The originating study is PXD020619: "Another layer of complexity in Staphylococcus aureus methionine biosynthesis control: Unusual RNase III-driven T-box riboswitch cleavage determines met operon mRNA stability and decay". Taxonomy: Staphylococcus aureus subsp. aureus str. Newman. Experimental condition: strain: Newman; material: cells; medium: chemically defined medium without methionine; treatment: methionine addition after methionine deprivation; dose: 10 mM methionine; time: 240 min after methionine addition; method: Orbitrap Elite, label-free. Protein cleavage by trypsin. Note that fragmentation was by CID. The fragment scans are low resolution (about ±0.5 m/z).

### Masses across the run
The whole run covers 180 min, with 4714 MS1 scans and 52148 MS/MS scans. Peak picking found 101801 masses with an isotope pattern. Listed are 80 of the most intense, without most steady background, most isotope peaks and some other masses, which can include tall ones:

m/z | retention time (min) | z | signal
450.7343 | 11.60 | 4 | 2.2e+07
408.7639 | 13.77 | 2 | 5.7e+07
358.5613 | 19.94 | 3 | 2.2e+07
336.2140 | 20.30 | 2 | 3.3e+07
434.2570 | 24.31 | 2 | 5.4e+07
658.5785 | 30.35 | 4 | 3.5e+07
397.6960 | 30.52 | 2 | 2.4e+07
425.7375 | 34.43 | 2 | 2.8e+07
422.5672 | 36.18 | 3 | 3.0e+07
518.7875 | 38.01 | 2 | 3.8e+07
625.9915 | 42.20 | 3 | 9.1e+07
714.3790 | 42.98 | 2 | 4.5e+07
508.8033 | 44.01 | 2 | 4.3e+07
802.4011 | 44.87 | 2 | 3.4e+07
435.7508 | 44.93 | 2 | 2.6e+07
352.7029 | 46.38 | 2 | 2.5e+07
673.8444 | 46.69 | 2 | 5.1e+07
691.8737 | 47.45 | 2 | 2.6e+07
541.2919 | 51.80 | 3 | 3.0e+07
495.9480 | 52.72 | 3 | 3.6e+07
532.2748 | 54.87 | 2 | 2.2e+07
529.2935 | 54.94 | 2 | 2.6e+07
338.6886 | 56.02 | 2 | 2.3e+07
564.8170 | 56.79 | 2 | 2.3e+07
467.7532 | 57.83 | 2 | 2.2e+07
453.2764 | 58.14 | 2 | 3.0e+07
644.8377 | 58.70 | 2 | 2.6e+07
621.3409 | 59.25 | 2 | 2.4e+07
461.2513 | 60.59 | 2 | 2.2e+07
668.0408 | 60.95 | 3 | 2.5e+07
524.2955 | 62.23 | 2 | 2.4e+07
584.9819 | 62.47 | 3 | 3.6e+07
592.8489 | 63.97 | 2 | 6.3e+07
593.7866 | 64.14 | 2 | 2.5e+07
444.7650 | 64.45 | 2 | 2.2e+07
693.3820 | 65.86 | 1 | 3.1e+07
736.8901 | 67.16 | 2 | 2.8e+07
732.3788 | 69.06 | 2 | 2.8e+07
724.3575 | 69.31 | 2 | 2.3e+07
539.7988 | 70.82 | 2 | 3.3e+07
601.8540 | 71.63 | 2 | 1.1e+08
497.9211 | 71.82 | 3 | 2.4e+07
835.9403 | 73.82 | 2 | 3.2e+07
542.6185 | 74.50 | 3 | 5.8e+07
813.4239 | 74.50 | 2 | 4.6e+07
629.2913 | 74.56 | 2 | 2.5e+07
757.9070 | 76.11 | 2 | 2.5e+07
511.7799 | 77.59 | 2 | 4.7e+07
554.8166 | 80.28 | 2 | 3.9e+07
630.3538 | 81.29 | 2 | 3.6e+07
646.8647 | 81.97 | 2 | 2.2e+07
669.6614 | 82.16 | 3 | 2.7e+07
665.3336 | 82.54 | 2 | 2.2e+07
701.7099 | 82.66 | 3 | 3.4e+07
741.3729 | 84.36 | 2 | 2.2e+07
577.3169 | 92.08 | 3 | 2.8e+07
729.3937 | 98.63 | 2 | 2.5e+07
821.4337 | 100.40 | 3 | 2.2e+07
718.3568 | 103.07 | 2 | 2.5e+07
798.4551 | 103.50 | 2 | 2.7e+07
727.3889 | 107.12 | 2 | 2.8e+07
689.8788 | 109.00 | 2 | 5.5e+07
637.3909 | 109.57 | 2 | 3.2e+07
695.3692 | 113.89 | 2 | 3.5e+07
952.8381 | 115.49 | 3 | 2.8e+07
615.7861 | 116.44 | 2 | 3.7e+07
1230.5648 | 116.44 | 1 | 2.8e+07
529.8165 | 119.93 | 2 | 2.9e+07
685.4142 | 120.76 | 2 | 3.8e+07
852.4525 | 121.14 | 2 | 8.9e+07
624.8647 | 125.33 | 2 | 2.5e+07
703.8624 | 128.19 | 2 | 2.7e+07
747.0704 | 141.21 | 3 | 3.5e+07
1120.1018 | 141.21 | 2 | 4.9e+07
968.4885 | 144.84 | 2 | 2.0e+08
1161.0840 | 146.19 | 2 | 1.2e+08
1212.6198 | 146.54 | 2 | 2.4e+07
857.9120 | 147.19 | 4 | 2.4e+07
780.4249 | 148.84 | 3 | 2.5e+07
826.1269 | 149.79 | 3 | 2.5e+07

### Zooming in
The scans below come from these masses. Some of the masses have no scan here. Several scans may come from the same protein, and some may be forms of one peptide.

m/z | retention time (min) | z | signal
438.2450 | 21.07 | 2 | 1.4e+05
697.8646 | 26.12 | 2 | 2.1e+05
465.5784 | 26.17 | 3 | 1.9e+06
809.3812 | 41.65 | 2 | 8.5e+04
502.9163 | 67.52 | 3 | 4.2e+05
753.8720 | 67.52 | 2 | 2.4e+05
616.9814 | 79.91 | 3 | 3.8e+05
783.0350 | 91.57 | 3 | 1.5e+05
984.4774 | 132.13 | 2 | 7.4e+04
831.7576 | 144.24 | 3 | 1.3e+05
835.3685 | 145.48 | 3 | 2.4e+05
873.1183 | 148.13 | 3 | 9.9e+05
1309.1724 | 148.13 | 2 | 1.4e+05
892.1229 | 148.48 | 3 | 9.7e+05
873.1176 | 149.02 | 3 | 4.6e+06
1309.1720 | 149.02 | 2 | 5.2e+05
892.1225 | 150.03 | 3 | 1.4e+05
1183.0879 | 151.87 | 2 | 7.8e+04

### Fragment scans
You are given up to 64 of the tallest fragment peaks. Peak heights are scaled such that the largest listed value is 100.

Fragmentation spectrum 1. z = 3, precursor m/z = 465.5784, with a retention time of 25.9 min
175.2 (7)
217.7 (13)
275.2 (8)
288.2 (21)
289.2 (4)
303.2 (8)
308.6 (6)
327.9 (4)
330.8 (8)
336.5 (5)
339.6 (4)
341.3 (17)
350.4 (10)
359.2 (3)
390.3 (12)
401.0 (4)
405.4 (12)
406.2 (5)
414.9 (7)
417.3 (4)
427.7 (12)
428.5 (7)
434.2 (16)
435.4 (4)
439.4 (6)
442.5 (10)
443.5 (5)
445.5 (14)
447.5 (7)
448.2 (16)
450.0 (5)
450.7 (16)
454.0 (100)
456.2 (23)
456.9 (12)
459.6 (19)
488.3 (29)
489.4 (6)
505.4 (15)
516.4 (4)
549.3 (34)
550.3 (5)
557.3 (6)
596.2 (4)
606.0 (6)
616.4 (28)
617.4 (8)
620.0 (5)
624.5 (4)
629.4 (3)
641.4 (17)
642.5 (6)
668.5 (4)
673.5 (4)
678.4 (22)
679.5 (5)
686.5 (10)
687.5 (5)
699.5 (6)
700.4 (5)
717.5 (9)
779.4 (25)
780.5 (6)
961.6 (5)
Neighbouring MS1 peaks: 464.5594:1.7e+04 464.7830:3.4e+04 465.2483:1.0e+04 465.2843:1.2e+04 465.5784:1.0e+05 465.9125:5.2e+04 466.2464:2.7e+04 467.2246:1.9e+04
What each peak is: y7²⁺ at 454.0, y4 at 549.3, b4 at 488.3, b5 at 616.4, y6 at 779.4, y5 at 678.4, prec-H2O³⁺ at 459.6, b3 at 341.3, y3 at 434.2, y7-H2O²⁺ at 445.5, y3²⁺ at 217.7, y6²⁺ at 390.3, b6-H2O²⁺ at 350.4, b6 at 717.5, y5-H2O²⁺ at 330.8, y2 at 303.2, y4²⁺ at 275.2, b5+i at 617.4, y1 at 175.2, y6+i at 780.5, b6-H2O at 699.5, b4+i at 489.4, b8 at 961.6, y4+i at 550.3, y5+i at 679.5, y10²⁺ at 620.0, y5²⁺ at 339.6, y3+i at 435.4, y3-NH3 at 417.3, b6²⁺ at 359.2
Proposed sequence: RLAFQTEDMKR - 99%
From: Uncharacterized protein (NWMN_1102, A0A0H3KFX5)

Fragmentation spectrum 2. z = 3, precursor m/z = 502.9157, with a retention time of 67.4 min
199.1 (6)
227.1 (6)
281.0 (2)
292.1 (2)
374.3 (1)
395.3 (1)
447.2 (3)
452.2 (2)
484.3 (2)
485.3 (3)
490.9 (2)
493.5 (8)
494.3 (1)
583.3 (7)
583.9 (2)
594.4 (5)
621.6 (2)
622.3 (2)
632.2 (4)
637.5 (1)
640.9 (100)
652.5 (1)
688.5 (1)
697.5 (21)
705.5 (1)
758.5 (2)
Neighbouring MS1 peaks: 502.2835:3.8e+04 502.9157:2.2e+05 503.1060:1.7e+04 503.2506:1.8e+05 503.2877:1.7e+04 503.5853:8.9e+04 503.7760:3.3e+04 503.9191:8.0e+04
What each peak is: y10²⁺ at 640.9, y11²⁺ at 697.5, y9²⁺ at 583.3, b2 at 227.1, a2 at 199.1
Proposed sequence: ILDYVNHFDSQR - 99%
From: Glycosyl transferase, group 1 family protein (NWMN_0527, A0A0H3KB58)

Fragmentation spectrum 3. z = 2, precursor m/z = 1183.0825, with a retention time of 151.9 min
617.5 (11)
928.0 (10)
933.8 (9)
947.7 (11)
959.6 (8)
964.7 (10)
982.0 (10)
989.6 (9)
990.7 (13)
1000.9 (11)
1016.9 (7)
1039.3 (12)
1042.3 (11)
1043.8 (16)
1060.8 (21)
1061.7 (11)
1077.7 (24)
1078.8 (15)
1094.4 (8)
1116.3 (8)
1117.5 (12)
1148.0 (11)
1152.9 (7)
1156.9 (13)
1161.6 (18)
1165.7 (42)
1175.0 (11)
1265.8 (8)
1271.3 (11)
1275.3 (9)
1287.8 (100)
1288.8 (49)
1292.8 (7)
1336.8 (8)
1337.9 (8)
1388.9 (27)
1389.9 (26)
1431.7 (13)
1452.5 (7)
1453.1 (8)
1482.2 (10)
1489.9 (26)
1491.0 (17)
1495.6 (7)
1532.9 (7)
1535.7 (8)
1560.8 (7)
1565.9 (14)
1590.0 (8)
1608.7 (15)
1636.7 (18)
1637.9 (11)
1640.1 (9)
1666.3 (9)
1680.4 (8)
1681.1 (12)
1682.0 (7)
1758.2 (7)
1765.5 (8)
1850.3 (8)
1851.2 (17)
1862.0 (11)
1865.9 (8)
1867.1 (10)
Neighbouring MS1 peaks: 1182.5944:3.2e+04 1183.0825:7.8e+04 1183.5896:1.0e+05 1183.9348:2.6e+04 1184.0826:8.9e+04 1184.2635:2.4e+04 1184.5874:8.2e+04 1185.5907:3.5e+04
What each peak is: y11 at 1287.8, y12 at 1388.9, y12+i at 1389.9, y13 at 1489.9, y9 at 1077.7, b10-H2O or y9-NH3 at 1060.8, y13+i at 1491.0, y9+i at 1078.8, y8 at 964.7, y16²⁺ at 933.8, b9-H2O at 959.6, b16 at 1758.2
Proposed sequence: DGTLLNDFTTPILQEVMENSK - 90%
From: Phage head protein (NWMN_1019, A0A0H3K861)

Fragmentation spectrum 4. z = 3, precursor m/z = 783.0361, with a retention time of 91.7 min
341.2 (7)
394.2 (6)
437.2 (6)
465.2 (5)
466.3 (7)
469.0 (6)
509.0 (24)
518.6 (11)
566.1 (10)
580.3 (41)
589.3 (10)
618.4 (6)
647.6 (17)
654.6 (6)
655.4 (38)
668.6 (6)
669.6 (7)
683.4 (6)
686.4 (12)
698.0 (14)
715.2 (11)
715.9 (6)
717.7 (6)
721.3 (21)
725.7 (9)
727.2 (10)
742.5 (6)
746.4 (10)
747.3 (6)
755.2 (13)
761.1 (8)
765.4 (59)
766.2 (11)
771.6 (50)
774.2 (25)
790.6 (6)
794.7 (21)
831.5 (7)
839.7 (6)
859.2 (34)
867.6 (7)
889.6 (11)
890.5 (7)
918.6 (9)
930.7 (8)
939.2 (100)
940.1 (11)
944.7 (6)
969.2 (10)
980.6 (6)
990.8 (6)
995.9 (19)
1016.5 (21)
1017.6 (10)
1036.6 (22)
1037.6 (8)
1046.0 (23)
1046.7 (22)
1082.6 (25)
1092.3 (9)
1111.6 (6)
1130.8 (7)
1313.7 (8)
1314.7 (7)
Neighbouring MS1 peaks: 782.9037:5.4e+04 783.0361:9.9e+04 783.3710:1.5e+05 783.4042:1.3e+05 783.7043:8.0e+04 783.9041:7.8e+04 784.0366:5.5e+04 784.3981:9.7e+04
What each peak is: y15²⁺ at 939.2, y14²⁺ at 859.2, y9²⁺ at 509.0, y17²⁺ at 1046.0, b17²⁺ or b8-H2O at 1036.6, y13²⁺ at 794.7, y12²⁺ at 721.3, y9 at 1016.5, y16²⁺ at 995.9, y11²⁺ at 647.6, y17³⁺ at 698.0, b11²⁺ or y6-H2O at 715.2, y10²⁺ at 566.1, y9+i at 1017.6, b3-NH3 at 341.2, y5 at 618.4, y7 at 790.6
Proposed sequence: QQTLC[+57.0215]EFFYNPEGDTKLEK - 99%
From: Glycosyl transferase, group 1 family protein (NWMN_0527, A0A0H3KB58)

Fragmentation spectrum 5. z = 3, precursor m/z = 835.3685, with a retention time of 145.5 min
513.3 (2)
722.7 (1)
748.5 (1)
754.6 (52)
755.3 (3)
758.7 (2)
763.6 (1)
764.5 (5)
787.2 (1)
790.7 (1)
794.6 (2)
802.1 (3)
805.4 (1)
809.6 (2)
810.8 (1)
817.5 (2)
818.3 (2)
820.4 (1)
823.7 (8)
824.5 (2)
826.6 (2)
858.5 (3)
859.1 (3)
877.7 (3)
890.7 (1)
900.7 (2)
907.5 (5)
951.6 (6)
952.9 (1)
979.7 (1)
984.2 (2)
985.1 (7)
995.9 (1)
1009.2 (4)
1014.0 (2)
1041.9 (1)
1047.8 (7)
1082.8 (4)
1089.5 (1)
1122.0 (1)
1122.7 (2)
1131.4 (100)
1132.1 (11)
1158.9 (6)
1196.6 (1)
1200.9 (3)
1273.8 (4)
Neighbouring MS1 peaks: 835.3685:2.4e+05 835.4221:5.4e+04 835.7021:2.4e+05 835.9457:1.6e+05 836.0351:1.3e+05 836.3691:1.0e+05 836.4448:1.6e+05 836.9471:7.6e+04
What each peak is: y17²⁺ at 1131.4, y17³⁺ at 754.6, y14²⁺ at 951.6, y16²⁺ at 1082.8, y15²⁺ at 1009.2, y12²⁺ at 802.1, y13²⁺ at 858.5
Proposed sequence: NEPFDWLSYWTDEC[+57.0215]HYTLK - 90%
From: Glycosyl transferase, group 1 family protein (NWMN_0527, A0A0H3KB58)

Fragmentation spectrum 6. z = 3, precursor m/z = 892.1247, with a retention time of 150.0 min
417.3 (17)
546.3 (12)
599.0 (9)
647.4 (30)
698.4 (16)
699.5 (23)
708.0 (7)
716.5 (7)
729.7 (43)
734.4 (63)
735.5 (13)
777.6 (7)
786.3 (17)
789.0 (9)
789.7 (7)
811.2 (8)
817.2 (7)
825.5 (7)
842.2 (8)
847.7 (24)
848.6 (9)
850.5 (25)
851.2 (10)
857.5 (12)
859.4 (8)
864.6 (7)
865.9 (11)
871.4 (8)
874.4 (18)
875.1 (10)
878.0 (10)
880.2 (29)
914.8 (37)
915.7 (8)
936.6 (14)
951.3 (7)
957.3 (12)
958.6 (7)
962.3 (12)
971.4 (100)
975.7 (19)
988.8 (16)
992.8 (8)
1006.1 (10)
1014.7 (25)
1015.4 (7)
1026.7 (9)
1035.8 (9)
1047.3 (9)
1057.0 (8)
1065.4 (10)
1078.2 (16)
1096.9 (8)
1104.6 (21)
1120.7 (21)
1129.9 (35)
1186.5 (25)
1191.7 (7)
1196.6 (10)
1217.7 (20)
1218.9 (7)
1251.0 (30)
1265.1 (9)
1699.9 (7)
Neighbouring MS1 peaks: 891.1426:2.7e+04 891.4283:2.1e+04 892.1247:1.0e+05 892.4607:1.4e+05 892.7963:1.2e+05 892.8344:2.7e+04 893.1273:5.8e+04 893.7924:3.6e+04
What each peak is: b17²⁺ at 971.4, y6 at 734.4, b13²⁺ at 729.7, b16²⁺ at 914.8, b20²⁺ at 1129.9, y5 at 647.4, b22²⁺ at 1251.0, b15²⁺ at 850.5, b18²⁺ at 1014.7, y7 at 847.7, b6 at 699.5, b20-H2O²⁺ at 1120.7, y9 at 1104.6, y10 at 1217.7, y8 at 975.7, b14²⁺ at 786.3, y3 at 417.3, y17²⁺ at 988.8, y6+i at 735.5, b17-H2O²⁺ at 962.3, y4 at 546.3, b11 at 1196.6, b19²⁺ at 1065.4, b9 at 1026.7, b11²⁺ at 599.0, y7+i at 848.6, y22³⁺ at 859.4, b15 at 1699.9, y8-NH3 at 958.6, y6-H2O at 716.5
Proposed sequence: VK[+58.0055]NGLEPTEVANFLEQLSTEIER - 65%
From: Uncharacterized protein (NWMN_1102, A0A0H3KFX5), if the peptide is right

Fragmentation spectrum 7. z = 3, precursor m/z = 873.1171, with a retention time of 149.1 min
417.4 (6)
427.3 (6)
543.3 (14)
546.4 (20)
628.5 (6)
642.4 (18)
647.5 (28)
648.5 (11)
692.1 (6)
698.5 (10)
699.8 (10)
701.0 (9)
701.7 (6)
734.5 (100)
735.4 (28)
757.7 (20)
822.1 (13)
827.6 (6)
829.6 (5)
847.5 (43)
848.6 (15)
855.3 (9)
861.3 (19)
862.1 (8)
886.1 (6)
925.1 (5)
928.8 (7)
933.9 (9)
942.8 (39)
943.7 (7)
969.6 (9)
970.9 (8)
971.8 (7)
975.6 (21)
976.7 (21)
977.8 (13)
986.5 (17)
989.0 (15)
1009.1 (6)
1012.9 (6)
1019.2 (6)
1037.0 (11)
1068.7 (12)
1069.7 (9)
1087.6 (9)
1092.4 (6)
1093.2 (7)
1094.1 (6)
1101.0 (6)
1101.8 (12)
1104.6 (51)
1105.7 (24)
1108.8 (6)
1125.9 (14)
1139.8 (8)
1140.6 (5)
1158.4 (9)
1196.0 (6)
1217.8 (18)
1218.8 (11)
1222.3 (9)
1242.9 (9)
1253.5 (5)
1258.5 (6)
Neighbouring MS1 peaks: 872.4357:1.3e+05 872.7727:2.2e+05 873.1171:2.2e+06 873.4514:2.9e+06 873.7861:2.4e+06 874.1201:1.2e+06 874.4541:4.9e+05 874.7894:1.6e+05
What each peak is: y6 at 734.5, y9 at 1104.6, y7 at 847.5, b17²⁺ at 942.8, y5 at 647.5, y6+i at 735.4, y9+i at 1105.7, y8 at 975.6, y4 at 546.4, b14²⁺ at 757.7, y10 at 1217.8, b6 at 642.4, b18²⁺ at 986.5, y17²⁺ at 989.0, y7+i at 848.6, b15²⁺ at 822.1, b10 at 1068.7, y10+i at 1218.8, y5+i at 648.5, b9 at 969.6, b22²⁺ at 1222.3, y9-NH3 at 1087.6, b10+i at 1069.7, b11 at 1139.8, b13-H2O²⁺ at 692.1, b16²⁺ at 886.1, y3 at 417.4, y7-H2O at 829.6, b11+i at 1140.6
Proposed sequence: VKN[+0.9840]GLEPTEVANFLEQLSTEIER - 90%
From: Uncharacterized protein (NWMN_1102, A0A0H3KFX5)

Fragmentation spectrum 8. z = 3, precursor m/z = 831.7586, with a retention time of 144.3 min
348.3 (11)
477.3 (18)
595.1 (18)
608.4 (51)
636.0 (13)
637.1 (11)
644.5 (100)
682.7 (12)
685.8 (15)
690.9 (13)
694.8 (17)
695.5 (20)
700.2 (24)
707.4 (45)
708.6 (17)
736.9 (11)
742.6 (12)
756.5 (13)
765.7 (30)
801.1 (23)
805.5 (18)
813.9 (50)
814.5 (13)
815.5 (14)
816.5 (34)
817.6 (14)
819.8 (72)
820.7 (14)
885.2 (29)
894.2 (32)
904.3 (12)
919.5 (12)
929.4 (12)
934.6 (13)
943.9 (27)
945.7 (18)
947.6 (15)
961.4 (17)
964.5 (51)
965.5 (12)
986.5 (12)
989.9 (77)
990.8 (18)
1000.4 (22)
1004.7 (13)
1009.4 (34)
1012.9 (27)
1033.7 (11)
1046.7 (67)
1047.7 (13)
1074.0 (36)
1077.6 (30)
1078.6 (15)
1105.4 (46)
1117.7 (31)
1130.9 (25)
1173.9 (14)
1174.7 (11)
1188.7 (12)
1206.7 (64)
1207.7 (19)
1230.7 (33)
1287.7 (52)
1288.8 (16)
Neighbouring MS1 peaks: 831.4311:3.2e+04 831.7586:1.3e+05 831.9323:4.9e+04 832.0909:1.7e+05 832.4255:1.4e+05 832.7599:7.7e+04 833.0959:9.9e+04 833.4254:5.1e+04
Relative to scan 3, this peptide measures about 128.10 Da heavier. The peaks in common include that scan's y8, y9 and y11.
What each peak is: y11²⁺ at 644.5, y17²⁺ at 989.9, y18²⁺ at 1046.7, b11 at 1206.7, y11 at 1287.7, y5 at 608.4, y8 at 964.5, y6 at 707.4, b19²⁺ at 1074.0, b18²⁺ at 1009.4, b16²⁺ at 894.2, b14²⁺ at 765.7, y9 at 1077.6, b16-H2O²⁺ at 885.2, b17²⁺ at 943.9, b20²⁺ at 1130.9, b11+i at 1207.7, y4 at 477.3, y12²⁺ at 694.8, y11+i at 1288.8, y9+i at 1078.6, b9 at 1004.7, b17-H2O²⁺ at 934.6, b14-H2O²⁺ at 756.5, b11-H2O at 1188.7, b7 at 742.6, b9-H2O at 986.5, y8+i at 965.5, y3 at 348.3
Proposed sequence: KDGTLLNDFTTPILQEVMENSK - 99%
From: Phage head protein (NWMN_1019, A0A0H3K861)

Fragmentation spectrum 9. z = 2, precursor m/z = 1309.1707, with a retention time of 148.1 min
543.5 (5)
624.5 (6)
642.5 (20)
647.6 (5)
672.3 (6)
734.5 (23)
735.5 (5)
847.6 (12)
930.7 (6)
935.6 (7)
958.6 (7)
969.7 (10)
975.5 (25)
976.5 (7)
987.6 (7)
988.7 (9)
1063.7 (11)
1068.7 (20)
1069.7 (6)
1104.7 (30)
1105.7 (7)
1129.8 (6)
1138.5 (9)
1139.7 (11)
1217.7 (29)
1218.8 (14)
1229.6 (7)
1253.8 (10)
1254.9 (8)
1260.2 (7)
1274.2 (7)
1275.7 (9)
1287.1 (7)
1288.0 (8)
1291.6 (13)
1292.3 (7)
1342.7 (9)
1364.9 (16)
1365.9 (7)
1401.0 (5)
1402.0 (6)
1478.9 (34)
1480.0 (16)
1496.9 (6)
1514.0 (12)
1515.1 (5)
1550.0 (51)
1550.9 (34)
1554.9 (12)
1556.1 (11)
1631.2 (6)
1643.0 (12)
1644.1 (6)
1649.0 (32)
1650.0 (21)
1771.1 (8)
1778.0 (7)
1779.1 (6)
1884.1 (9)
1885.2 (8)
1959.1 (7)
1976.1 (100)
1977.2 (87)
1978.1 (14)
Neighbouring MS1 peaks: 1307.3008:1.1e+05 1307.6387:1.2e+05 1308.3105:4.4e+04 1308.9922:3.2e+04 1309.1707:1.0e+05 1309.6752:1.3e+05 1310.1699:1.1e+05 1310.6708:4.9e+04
Same neutral mass as scan 7, at another charge. Recurring here: scan 7's b11, y5, y6, y7, y8, y9, y10 and y17²⁺.
What each peak is: y17 at 1976.1, y17+i at 1977.2, y13 at 1550.0, y12 at 1478.9, y13+i at 1550.9, y14 at 1649.0, y9 at 1104.7, y10 at 1217.7, y8 at 975.5, y6 at 734.5, y14+i at 1650.0, b6 at 642.5, b10 at 1068.7, y12+i at 1480.0, y11 at 1364.9, y10+i at 1218.8, b15 at 1643.0, y7 at 847.6, b14 at 1514.0, b11 at 1139.7, b9 at 969.7, b12 at 1253.8, b17 at 1884.1, y17²⁺ at 988.7, y20²⁺ at 1138.5, b16 at 1771.1, b12+i at 1254.9, b17+i at 1885.2, y8-NH3 at 958.6, y15 at 1778.0, y9+i at 1105.7, y11+i at 1365.9, y17-NH3 at 1959.1, y8+i at 976.5, y15+i at 1779.1, b10+i at 1069.7, b15+i at 1644.1, b6-H2O at 624.5, b14-NH3 at 1496.9, b13 at 1401.0, y6+i at 735.5, y5 at 647.6, b14+i at 1515.1
Proposed sequence: VKN[+0.9840]GLEPTEVANFLEQLSTEIER - 85%
From: Uncharacterized protein (NWMN_1102, A0A0H3KFX5)

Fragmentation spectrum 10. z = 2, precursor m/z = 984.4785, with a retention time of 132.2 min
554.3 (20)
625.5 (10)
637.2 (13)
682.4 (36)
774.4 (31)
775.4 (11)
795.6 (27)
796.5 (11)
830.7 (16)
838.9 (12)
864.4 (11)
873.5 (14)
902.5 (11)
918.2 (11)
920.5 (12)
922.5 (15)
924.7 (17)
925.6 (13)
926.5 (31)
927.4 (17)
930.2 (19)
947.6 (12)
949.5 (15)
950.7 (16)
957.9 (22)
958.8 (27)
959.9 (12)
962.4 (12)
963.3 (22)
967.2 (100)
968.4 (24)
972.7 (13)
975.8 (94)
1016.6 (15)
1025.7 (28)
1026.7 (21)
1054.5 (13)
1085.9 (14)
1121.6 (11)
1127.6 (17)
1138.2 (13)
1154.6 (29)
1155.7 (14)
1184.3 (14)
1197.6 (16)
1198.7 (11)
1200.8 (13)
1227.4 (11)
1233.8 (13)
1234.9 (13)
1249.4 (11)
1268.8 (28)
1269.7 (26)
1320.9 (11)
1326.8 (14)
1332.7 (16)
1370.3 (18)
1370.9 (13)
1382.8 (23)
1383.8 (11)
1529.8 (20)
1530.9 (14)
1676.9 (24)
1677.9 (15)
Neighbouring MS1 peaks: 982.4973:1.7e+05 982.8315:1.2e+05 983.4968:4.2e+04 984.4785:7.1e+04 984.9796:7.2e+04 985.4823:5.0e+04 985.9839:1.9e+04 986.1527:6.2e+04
What each peak is: prec-H2O²⁺ at 975.8, y6 or b5-H2O at 682.4, b7-NH3 at 926.5, y10 at 1154.6, y9 at 1025.7, y11 at 1268.8, y7 at 795.6, y11+i at 1269.7, y14 at 1676.9, y12 at 1382.8, y9+i at 1026.7, y4 at 554.3, y13 at 1529.8, b7-NH3+i at 927.4, y8 at 924.7, y14+i at 1677.9, y10+i at 1155.7, y13+i at 1530.9, y8+i at 925.6, y12+i at 1383.8, y5 at 625.5
Proposed sequence: QYFFNNETELGAFFIK - 99%
From: Glycosyl transferase, group 1 family protein (NWMN_0527, A0A0H3KB58)

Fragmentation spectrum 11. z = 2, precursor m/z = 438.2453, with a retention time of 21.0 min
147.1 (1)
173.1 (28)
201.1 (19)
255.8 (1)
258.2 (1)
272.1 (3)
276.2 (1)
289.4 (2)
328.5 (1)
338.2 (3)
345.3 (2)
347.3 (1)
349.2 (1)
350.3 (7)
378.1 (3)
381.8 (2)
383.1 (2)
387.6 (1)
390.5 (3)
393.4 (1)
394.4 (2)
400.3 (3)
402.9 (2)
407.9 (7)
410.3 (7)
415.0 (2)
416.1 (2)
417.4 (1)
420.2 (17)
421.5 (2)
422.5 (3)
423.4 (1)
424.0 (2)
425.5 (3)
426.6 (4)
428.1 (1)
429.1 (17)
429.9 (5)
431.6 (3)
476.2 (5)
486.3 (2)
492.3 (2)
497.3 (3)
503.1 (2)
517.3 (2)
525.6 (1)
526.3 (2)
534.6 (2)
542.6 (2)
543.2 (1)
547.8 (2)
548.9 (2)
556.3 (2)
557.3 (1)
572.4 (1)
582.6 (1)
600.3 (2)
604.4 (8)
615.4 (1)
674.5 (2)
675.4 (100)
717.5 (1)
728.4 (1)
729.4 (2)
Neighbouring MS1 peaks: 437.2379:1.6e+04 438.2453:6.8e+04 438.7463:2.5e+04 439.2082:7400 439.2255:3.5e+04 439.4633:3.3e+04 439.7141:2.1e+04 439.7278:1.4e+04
What each peak is: y6 at 675.4, a2 at 173.1, b2 at 201.1, prec-H2O²⁺ at 429.1, y5 at 604.4, y4 at 476.2, y6²⁺ at 338.2, b4 at 400.3, b3 at 272.1, b7 at 729.4
Proposed sequence: SIAQSIEK - 99%
From: Phage head protein (NWMN_1019, A0A0H3K861)

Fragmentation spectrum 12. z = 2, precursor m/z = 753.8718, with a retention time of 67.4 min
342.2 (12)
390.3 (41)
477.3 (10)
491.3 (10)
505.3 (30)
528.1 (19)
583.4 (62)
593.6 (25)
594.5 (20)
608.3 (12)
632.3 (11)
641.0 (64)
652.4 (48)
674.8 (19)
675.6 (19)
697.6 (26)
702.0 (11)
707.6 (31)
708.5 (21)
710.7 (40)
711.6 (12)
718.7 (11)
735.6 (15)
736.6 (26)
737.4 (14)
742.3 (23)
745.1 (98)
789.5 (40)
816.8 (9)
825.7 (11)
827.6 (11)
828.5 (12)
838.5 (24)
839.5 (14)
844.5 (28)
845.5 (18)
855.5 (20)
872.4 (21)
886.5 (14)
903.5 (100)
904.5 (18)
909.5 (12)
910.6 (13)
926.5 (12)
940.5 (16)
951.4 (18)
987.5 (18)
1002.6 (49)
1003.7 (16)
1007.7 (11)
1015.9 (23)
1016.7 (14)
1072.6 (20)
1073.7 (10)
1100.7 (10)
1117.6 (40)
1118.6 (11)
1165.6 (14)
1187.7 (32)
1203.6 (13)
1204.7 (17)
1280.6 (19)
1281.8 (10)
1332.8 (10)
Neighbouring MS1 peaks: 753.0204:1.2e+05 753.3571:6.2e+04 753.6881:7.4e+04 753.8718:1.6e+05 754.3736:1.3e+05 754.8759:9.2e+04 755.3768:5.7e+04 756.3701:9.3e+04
Same neutral mass as scan 2, at another charge and at about the same time. The peaks in common include that scan's y9²⁺, y10²⁺ and y11²⁺.
What each peak is: y7 at 903.5, prec-H2O²⁺ at 745.1, y10²⁺ at 641.0, y9²⁺ at 583.4, y8 at 1002.6, y5 at 652.4, y3 at 390.3, b9 at 1117.6, y6 at 789.5, y4 or b4 at 505.3, y11²⁺ at 697.6, b7-NH3 at 838.5, b7 at 855.5, y10 at 1280.6, y7+i at 904.5, b10 at 1204.7, y8+i at 1003.7, y7-NH3 at 886.5, y9 at 1165.6, b7-NH3+i at 839.5, b3 at 342.2, b9+i at 1118.6, y10+i at 1281.8, b11 at 1332.8, a4 at 477.3
Proposed sequence: ILDYVNHFDSQR - 99%
From: Glycosyl transferase, group 1 family protein (NWMN_0527, A0A0H3KB58)

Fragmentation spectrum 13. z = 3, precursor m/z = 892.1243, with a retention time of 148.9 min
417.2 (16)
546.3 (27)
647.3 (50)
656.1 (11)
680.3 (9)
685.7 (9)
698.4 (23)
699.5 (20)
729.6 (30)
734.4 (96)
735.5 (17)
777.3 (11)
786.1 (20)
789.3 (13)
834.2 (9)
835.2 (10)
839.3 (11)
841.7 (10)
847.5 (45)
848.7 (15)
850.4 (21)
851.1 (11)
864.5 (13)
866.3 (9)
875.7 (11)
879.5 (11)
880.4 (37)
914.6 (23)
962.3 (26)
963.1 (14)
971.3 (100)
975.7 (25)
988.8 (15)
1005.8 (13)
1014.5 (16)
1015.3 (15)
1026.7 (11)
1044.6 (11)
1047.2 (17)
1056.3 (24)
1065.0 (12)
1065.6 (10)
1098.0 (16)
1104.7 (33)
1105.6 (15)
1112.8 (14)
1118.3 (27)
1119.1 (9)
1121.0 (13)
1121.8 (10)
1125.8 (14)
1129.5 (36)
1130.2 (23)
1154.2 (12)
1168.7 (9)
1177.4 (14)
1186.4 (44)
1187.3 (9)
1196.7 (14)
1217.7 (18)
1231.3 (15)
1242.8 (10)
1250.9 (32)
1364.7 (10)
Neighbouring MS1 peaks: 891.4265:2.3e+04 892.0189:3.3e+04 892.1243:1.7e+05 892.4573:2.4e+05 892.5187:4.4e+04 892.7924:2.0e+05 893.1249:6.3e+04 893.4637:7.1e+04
Compared with scan 7, the neutral mass is about 57.02 Da heavier. Recurring here: that scan's y4, y5, y6, y7, y8, y9, y10 and y17²⁺. Shifted by that mass, divided by the ion's charge: scan 7's b9 to 1026.7, b10 to 1125.8, b11 to 1196.7, b14²⁺ to 786.1, b15²⁺ to 850.4.
What each peak is: b17²⁺ at 971.3, y6 at 734.4, y5 at 647.3, y7 at 847.5, b21²⁺ at 1186.4, y9 at 1104.7, b22²⁺ at 1250.9, b13²⁺ at 729.6, y4 at 546.3, y8 at 975.7, b19-H2O²⁺ at 1056.3, b16²⁺ at 914.6, b15²⁺ at 850.4, b14²⁺ at 786.1, y10 at 1217.7, y6+i at 735.5, b18²⁺ at 1014.5, y3 at 417.2, y9+i at 1105.6, y7+i at 848.7, y17²⁺ at 988.8, b10 at 1125.8, b11 at 1196.7, b18-H2O²⁺ at 1005.8, b9 at 1026.7, b12²⁺ at 656.1, b8-H2O at 879.5, y11 at 1364.7
Proposed sequence: VK[+58.0055]NGLEPTEVANFLEQLSTEIER - 65%
From: Uncharacterized protein (NWMN_1102, A0A0H3KFX5), if the peptide is right

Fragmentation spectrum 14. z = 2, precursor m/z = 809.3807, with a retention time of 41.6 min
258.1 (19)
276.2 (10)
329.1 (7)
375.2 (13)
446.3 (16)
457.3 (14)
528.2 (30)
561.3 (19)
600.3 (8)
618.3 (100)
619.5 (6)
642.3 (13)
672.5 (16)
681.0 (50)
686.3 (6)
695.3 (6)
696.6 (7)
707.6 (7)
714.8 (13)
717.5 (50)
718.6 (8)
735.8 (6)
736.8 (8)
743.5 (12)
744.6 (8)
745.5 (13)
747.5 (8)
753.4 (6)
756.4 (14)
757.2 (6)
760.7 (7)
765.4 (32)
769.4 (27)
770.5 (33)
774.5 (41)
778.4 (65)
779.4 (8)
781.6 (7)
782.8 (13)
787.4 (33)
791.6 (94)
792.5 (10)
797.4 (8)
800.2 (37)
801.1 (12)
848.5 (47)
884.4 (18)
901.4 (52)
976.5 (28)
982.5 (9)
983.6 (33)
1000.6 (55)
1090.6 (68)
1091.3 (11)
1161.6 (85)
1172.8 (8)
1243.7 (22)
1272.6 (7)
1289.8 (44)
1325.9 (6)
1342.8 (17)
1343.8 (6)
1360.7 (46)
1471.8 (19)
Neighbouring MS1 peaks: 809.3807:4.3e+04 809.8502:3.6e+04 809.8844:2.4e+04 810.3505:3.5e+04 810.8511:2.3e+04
What each peak is: y6 at 618.3, y11 at 1161.6, y10 at 1090.6, b9 at 1000.6, b8 at 901.4, y7 at 717.5, y13²⁺ at 681.0, y8 at 848.5, y13 at 1360.7, y12 at 1289.8, prec-H2O²⁺ at 800.2, b7 at 770.5, b5 at 528.2, y9 at 976.5, b12 at 1243.7, b14 or y14-H2O at 1471.8, b2 at 258.1, y5 at 561.3, b8-NH3 at 884.4, b13 or y13-H2O at 1342.8, y4 at 446.3, b4 at 457.3, y3 at 375.2, b6 at 642.3, y14²⁺ at 745.5, y2 at 276.2, b9-H2O at 982.5, y7+i at 718.6, b11 at 1172.8, y6-H2O at 600.3, b3 at 329.1, y12-NH3 at 1272.6, b7-NH3 at 753.4, y6+i at 619.5
Proposed sequence: [+57.0215]-AEAQANQMVGDAVEK - 80%
From: Uncharacterized protein (NWMN_1102, A0A0H3KFX5), if the peptide is right

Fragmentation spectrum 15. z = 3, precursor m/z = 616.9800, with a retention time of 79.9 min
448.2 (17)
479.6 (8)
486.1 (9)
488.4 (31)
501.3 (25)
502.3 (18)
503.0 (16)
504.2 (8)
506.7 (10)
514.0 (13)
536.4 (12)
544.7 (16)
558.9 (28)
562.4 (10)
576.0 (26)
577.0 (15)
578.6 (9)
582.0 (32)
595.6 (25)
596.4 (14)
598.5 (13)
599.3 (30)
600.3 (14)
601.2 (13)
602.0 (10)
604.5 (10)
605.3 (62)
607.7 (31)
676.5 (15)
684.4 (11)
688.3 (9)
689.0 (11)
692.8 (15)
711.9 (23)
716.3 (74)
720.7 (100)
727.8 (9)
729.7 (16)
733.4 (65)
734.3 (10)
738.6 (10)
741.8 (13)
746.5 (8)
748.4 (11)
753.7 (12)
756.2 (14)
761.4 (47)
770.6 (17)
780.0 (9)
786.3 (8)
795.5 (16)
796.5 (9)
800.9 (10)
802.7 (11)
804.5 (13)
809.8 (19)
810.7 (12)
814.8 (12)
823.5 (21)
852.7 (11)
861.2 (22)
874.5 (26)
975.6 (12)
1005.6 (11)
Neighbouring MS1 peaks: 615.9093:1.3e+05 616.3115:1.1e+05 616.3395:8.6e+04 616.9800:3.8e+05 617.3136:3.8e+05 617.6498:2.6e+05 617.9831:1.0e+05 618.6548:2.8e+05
What each peak is: y7 at 733.4, b7 at 761.4, y9²⁺ at 488.4, b10²⁺ at 558.9, b8 at 874.5, y16²⁺ at 861.2, b15²⁺ at 823.5, y4 at 448.2, y7+i at 734.3, y5 at 562.4
Proposed sequence: KFDEAGILNQGNNPFGK - 99%
From: Phage head protein (NWMN_1019, A0A0H3K861)

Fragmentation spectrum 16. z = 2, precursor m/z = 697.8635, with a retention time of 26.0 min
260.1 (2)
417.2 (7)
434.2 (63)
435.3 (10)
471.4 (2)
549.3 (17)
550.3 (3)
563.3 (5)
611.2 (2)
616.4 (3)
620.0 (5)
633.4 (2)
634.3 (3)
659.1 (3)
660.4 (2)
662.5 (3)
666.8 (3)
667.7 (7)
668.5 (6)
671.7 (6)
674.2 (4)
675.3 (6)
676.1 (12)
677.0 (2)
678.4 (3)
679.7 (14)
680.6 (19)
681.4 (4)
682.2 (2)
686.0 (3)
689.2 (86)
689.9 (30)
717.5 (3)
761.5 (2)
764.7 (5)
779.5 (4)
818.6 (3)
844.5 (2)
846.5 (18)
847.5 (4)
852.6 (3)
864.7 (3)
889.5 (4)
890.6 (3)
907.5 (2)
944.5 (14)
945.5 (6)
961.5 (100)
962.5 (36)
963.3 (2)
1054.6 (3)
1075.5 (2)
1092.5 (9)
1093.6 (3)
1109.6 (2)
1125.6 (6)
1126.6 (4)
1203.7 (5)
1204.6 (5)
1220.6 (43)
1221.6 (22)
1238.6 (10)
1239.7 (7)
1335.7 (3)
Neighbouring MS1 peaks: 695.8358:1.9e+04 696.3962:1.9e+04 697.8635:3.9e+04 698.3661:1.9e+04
The same neutral mass as scan 1, at another charge and at about the same time. The peaks in common include scan 1's b5, b6, b8, y3, y4, y5 and y6.
What each peak is: b8 at 961.5, prec-H2O²⁺ at 689.2, y3 at 434.2, b10 at 1220.6, b8+i at 962.5, b7 at 846.5, y4 at 549.3, b8-NH3 at 944.5, y3+i at 435.3, y10 at 1238.6, b9 at 1092.5, y3-NH3 at 417.2, y10+i at 1239.7, y9 at 1125.6, b8-NH3+i at 945.5, b10-NH3 at 1203.7, y9²⁺ at 563.3, b10-NH3+i at 1204.6, b7+i at 847.5, y7-H2O at 889.5, y9+i at 1126.6, y6 at 779.5, b9+i at 1093.6, y4+i at 550.3, b5 at 616.4, y5 at 678.4, y8 at 1054.6, b6 at 717.5, b4-NH3 at 471.4, y7 at 907.5, b9-NH3 at 1075.5
Proposed sequence: RLAFQTEDMKR - 99%
From: Uncharacterized protein (NWMN_1102, A0A0H3KFX5)

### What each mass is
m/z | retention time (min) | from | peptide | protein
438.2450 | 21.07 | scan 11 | SIAQSIEK | Phage head protein (A0A0H3K861)
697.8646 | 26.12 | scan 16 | RLAFQTEDMKR | Uncharacterized protein (A0A0H3KFX5)
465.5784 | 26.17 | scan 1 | RLAFQTEDMKR | Uncharacterized protein (A0A0H3KFX5)
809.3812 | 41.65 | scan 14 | [+57.0215]-AEAQANQMVGDAVEK (uncertain) | Uncharacterized protein (A0A0H3KFX5), if the peptide is right
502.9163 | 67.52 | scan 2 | ILDYVNHFDSQR | Glycosyl transferase, group 1 family protein (A0A0H3KB58)
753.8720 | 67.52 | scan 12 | ILDYVNHFDSQR | Glycosyl transferase, group 1 family protein (A0A0H3KB58)
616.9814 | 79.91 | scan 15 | KFDEAGILNQGNNPFGK | Phage head protein (A0A0H3K861)
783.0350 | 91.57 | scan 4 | QQTLC[+57.0215]EFFYNPEGDTKLEK | Glycosyl transferase, group 1 family protein (A0A0H3KB58)
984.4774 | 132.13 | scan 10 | QYFFNNETELGAFFIK | Glycosyl transferase, group 1 family protein (A0A0H3KB58)
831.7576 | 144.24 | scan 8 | KDGTLLNDFTTPILQEVMENSK | Phage head protein (A0A0H3K861)
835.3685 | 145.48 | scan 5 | NEPFDWLSYWTDEC[+57.0215]HYTLK | Glycosyl transferase, group 1 family protein (A0A0H3KB58)
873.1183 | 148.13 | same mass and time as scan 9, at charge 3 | VKN[+0.9840]GLEPTEVANFLEQLSTEIER | Uncharacterized protein (A0A0H3KFX5)
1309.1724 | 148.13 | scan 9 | VKN[+0.9840]GLEPTEVANFLEQLSTEIER | Uncharacterized protein (A0A0H3KFX5)
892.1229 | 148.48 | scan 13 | VK[+58.0055]NGLEPTEVANFLEQLSTEIER (uncertain) | Uncharacterized protein (A0A0H3KFX5), if the peptide is right
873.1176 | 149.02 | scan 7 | VKN[+0.9840]GLEPTEVANFLEQLSTEIER | Uncharacterized protein (A0A0H3KFX5)
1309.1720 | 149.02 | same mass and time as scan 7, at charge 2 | VKN[+0.9840]GLEPTEVANFLEQLSTEIER | Uncharacterized protein (A0A0H3KFX5)
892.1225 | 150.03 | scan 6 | VK[+58.0055]NGLEPTEVANFLEQLSTEIER (uncertain) | Uncharacterized protein (A0A0H3KFX5), if the peptide is right
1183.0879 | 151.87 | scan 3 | DGTLLNDFTTPILQEVMENSK | Phage head protein (A0A0H3K861)

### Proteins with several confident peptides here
- Scans 1, 7, 9 and 16: 2 peptides of Uncharacterized protein (NWMN_1102, A0A0H3KFX5). These scans cover residues 16-38 and 113-123 of its 205 residues. Scans 6, 13 and 14 may belong here too.
- Scans 2, 4, 5, 10 and 12: 4 peptides of Glycosyl transferase, group 1 family protein (NWMN_0527, A0A0H3KB58). These scans cover residues 74-92, 121-132, 156-174 and 196-211 of its 496 residues.
- Scans 3, 8, 11 and 15: 4 peptides of Phage head protein (NWMN_1019, A0A0H3K861). These scans cover residues 35-56 and 141-165 of its 324 residues.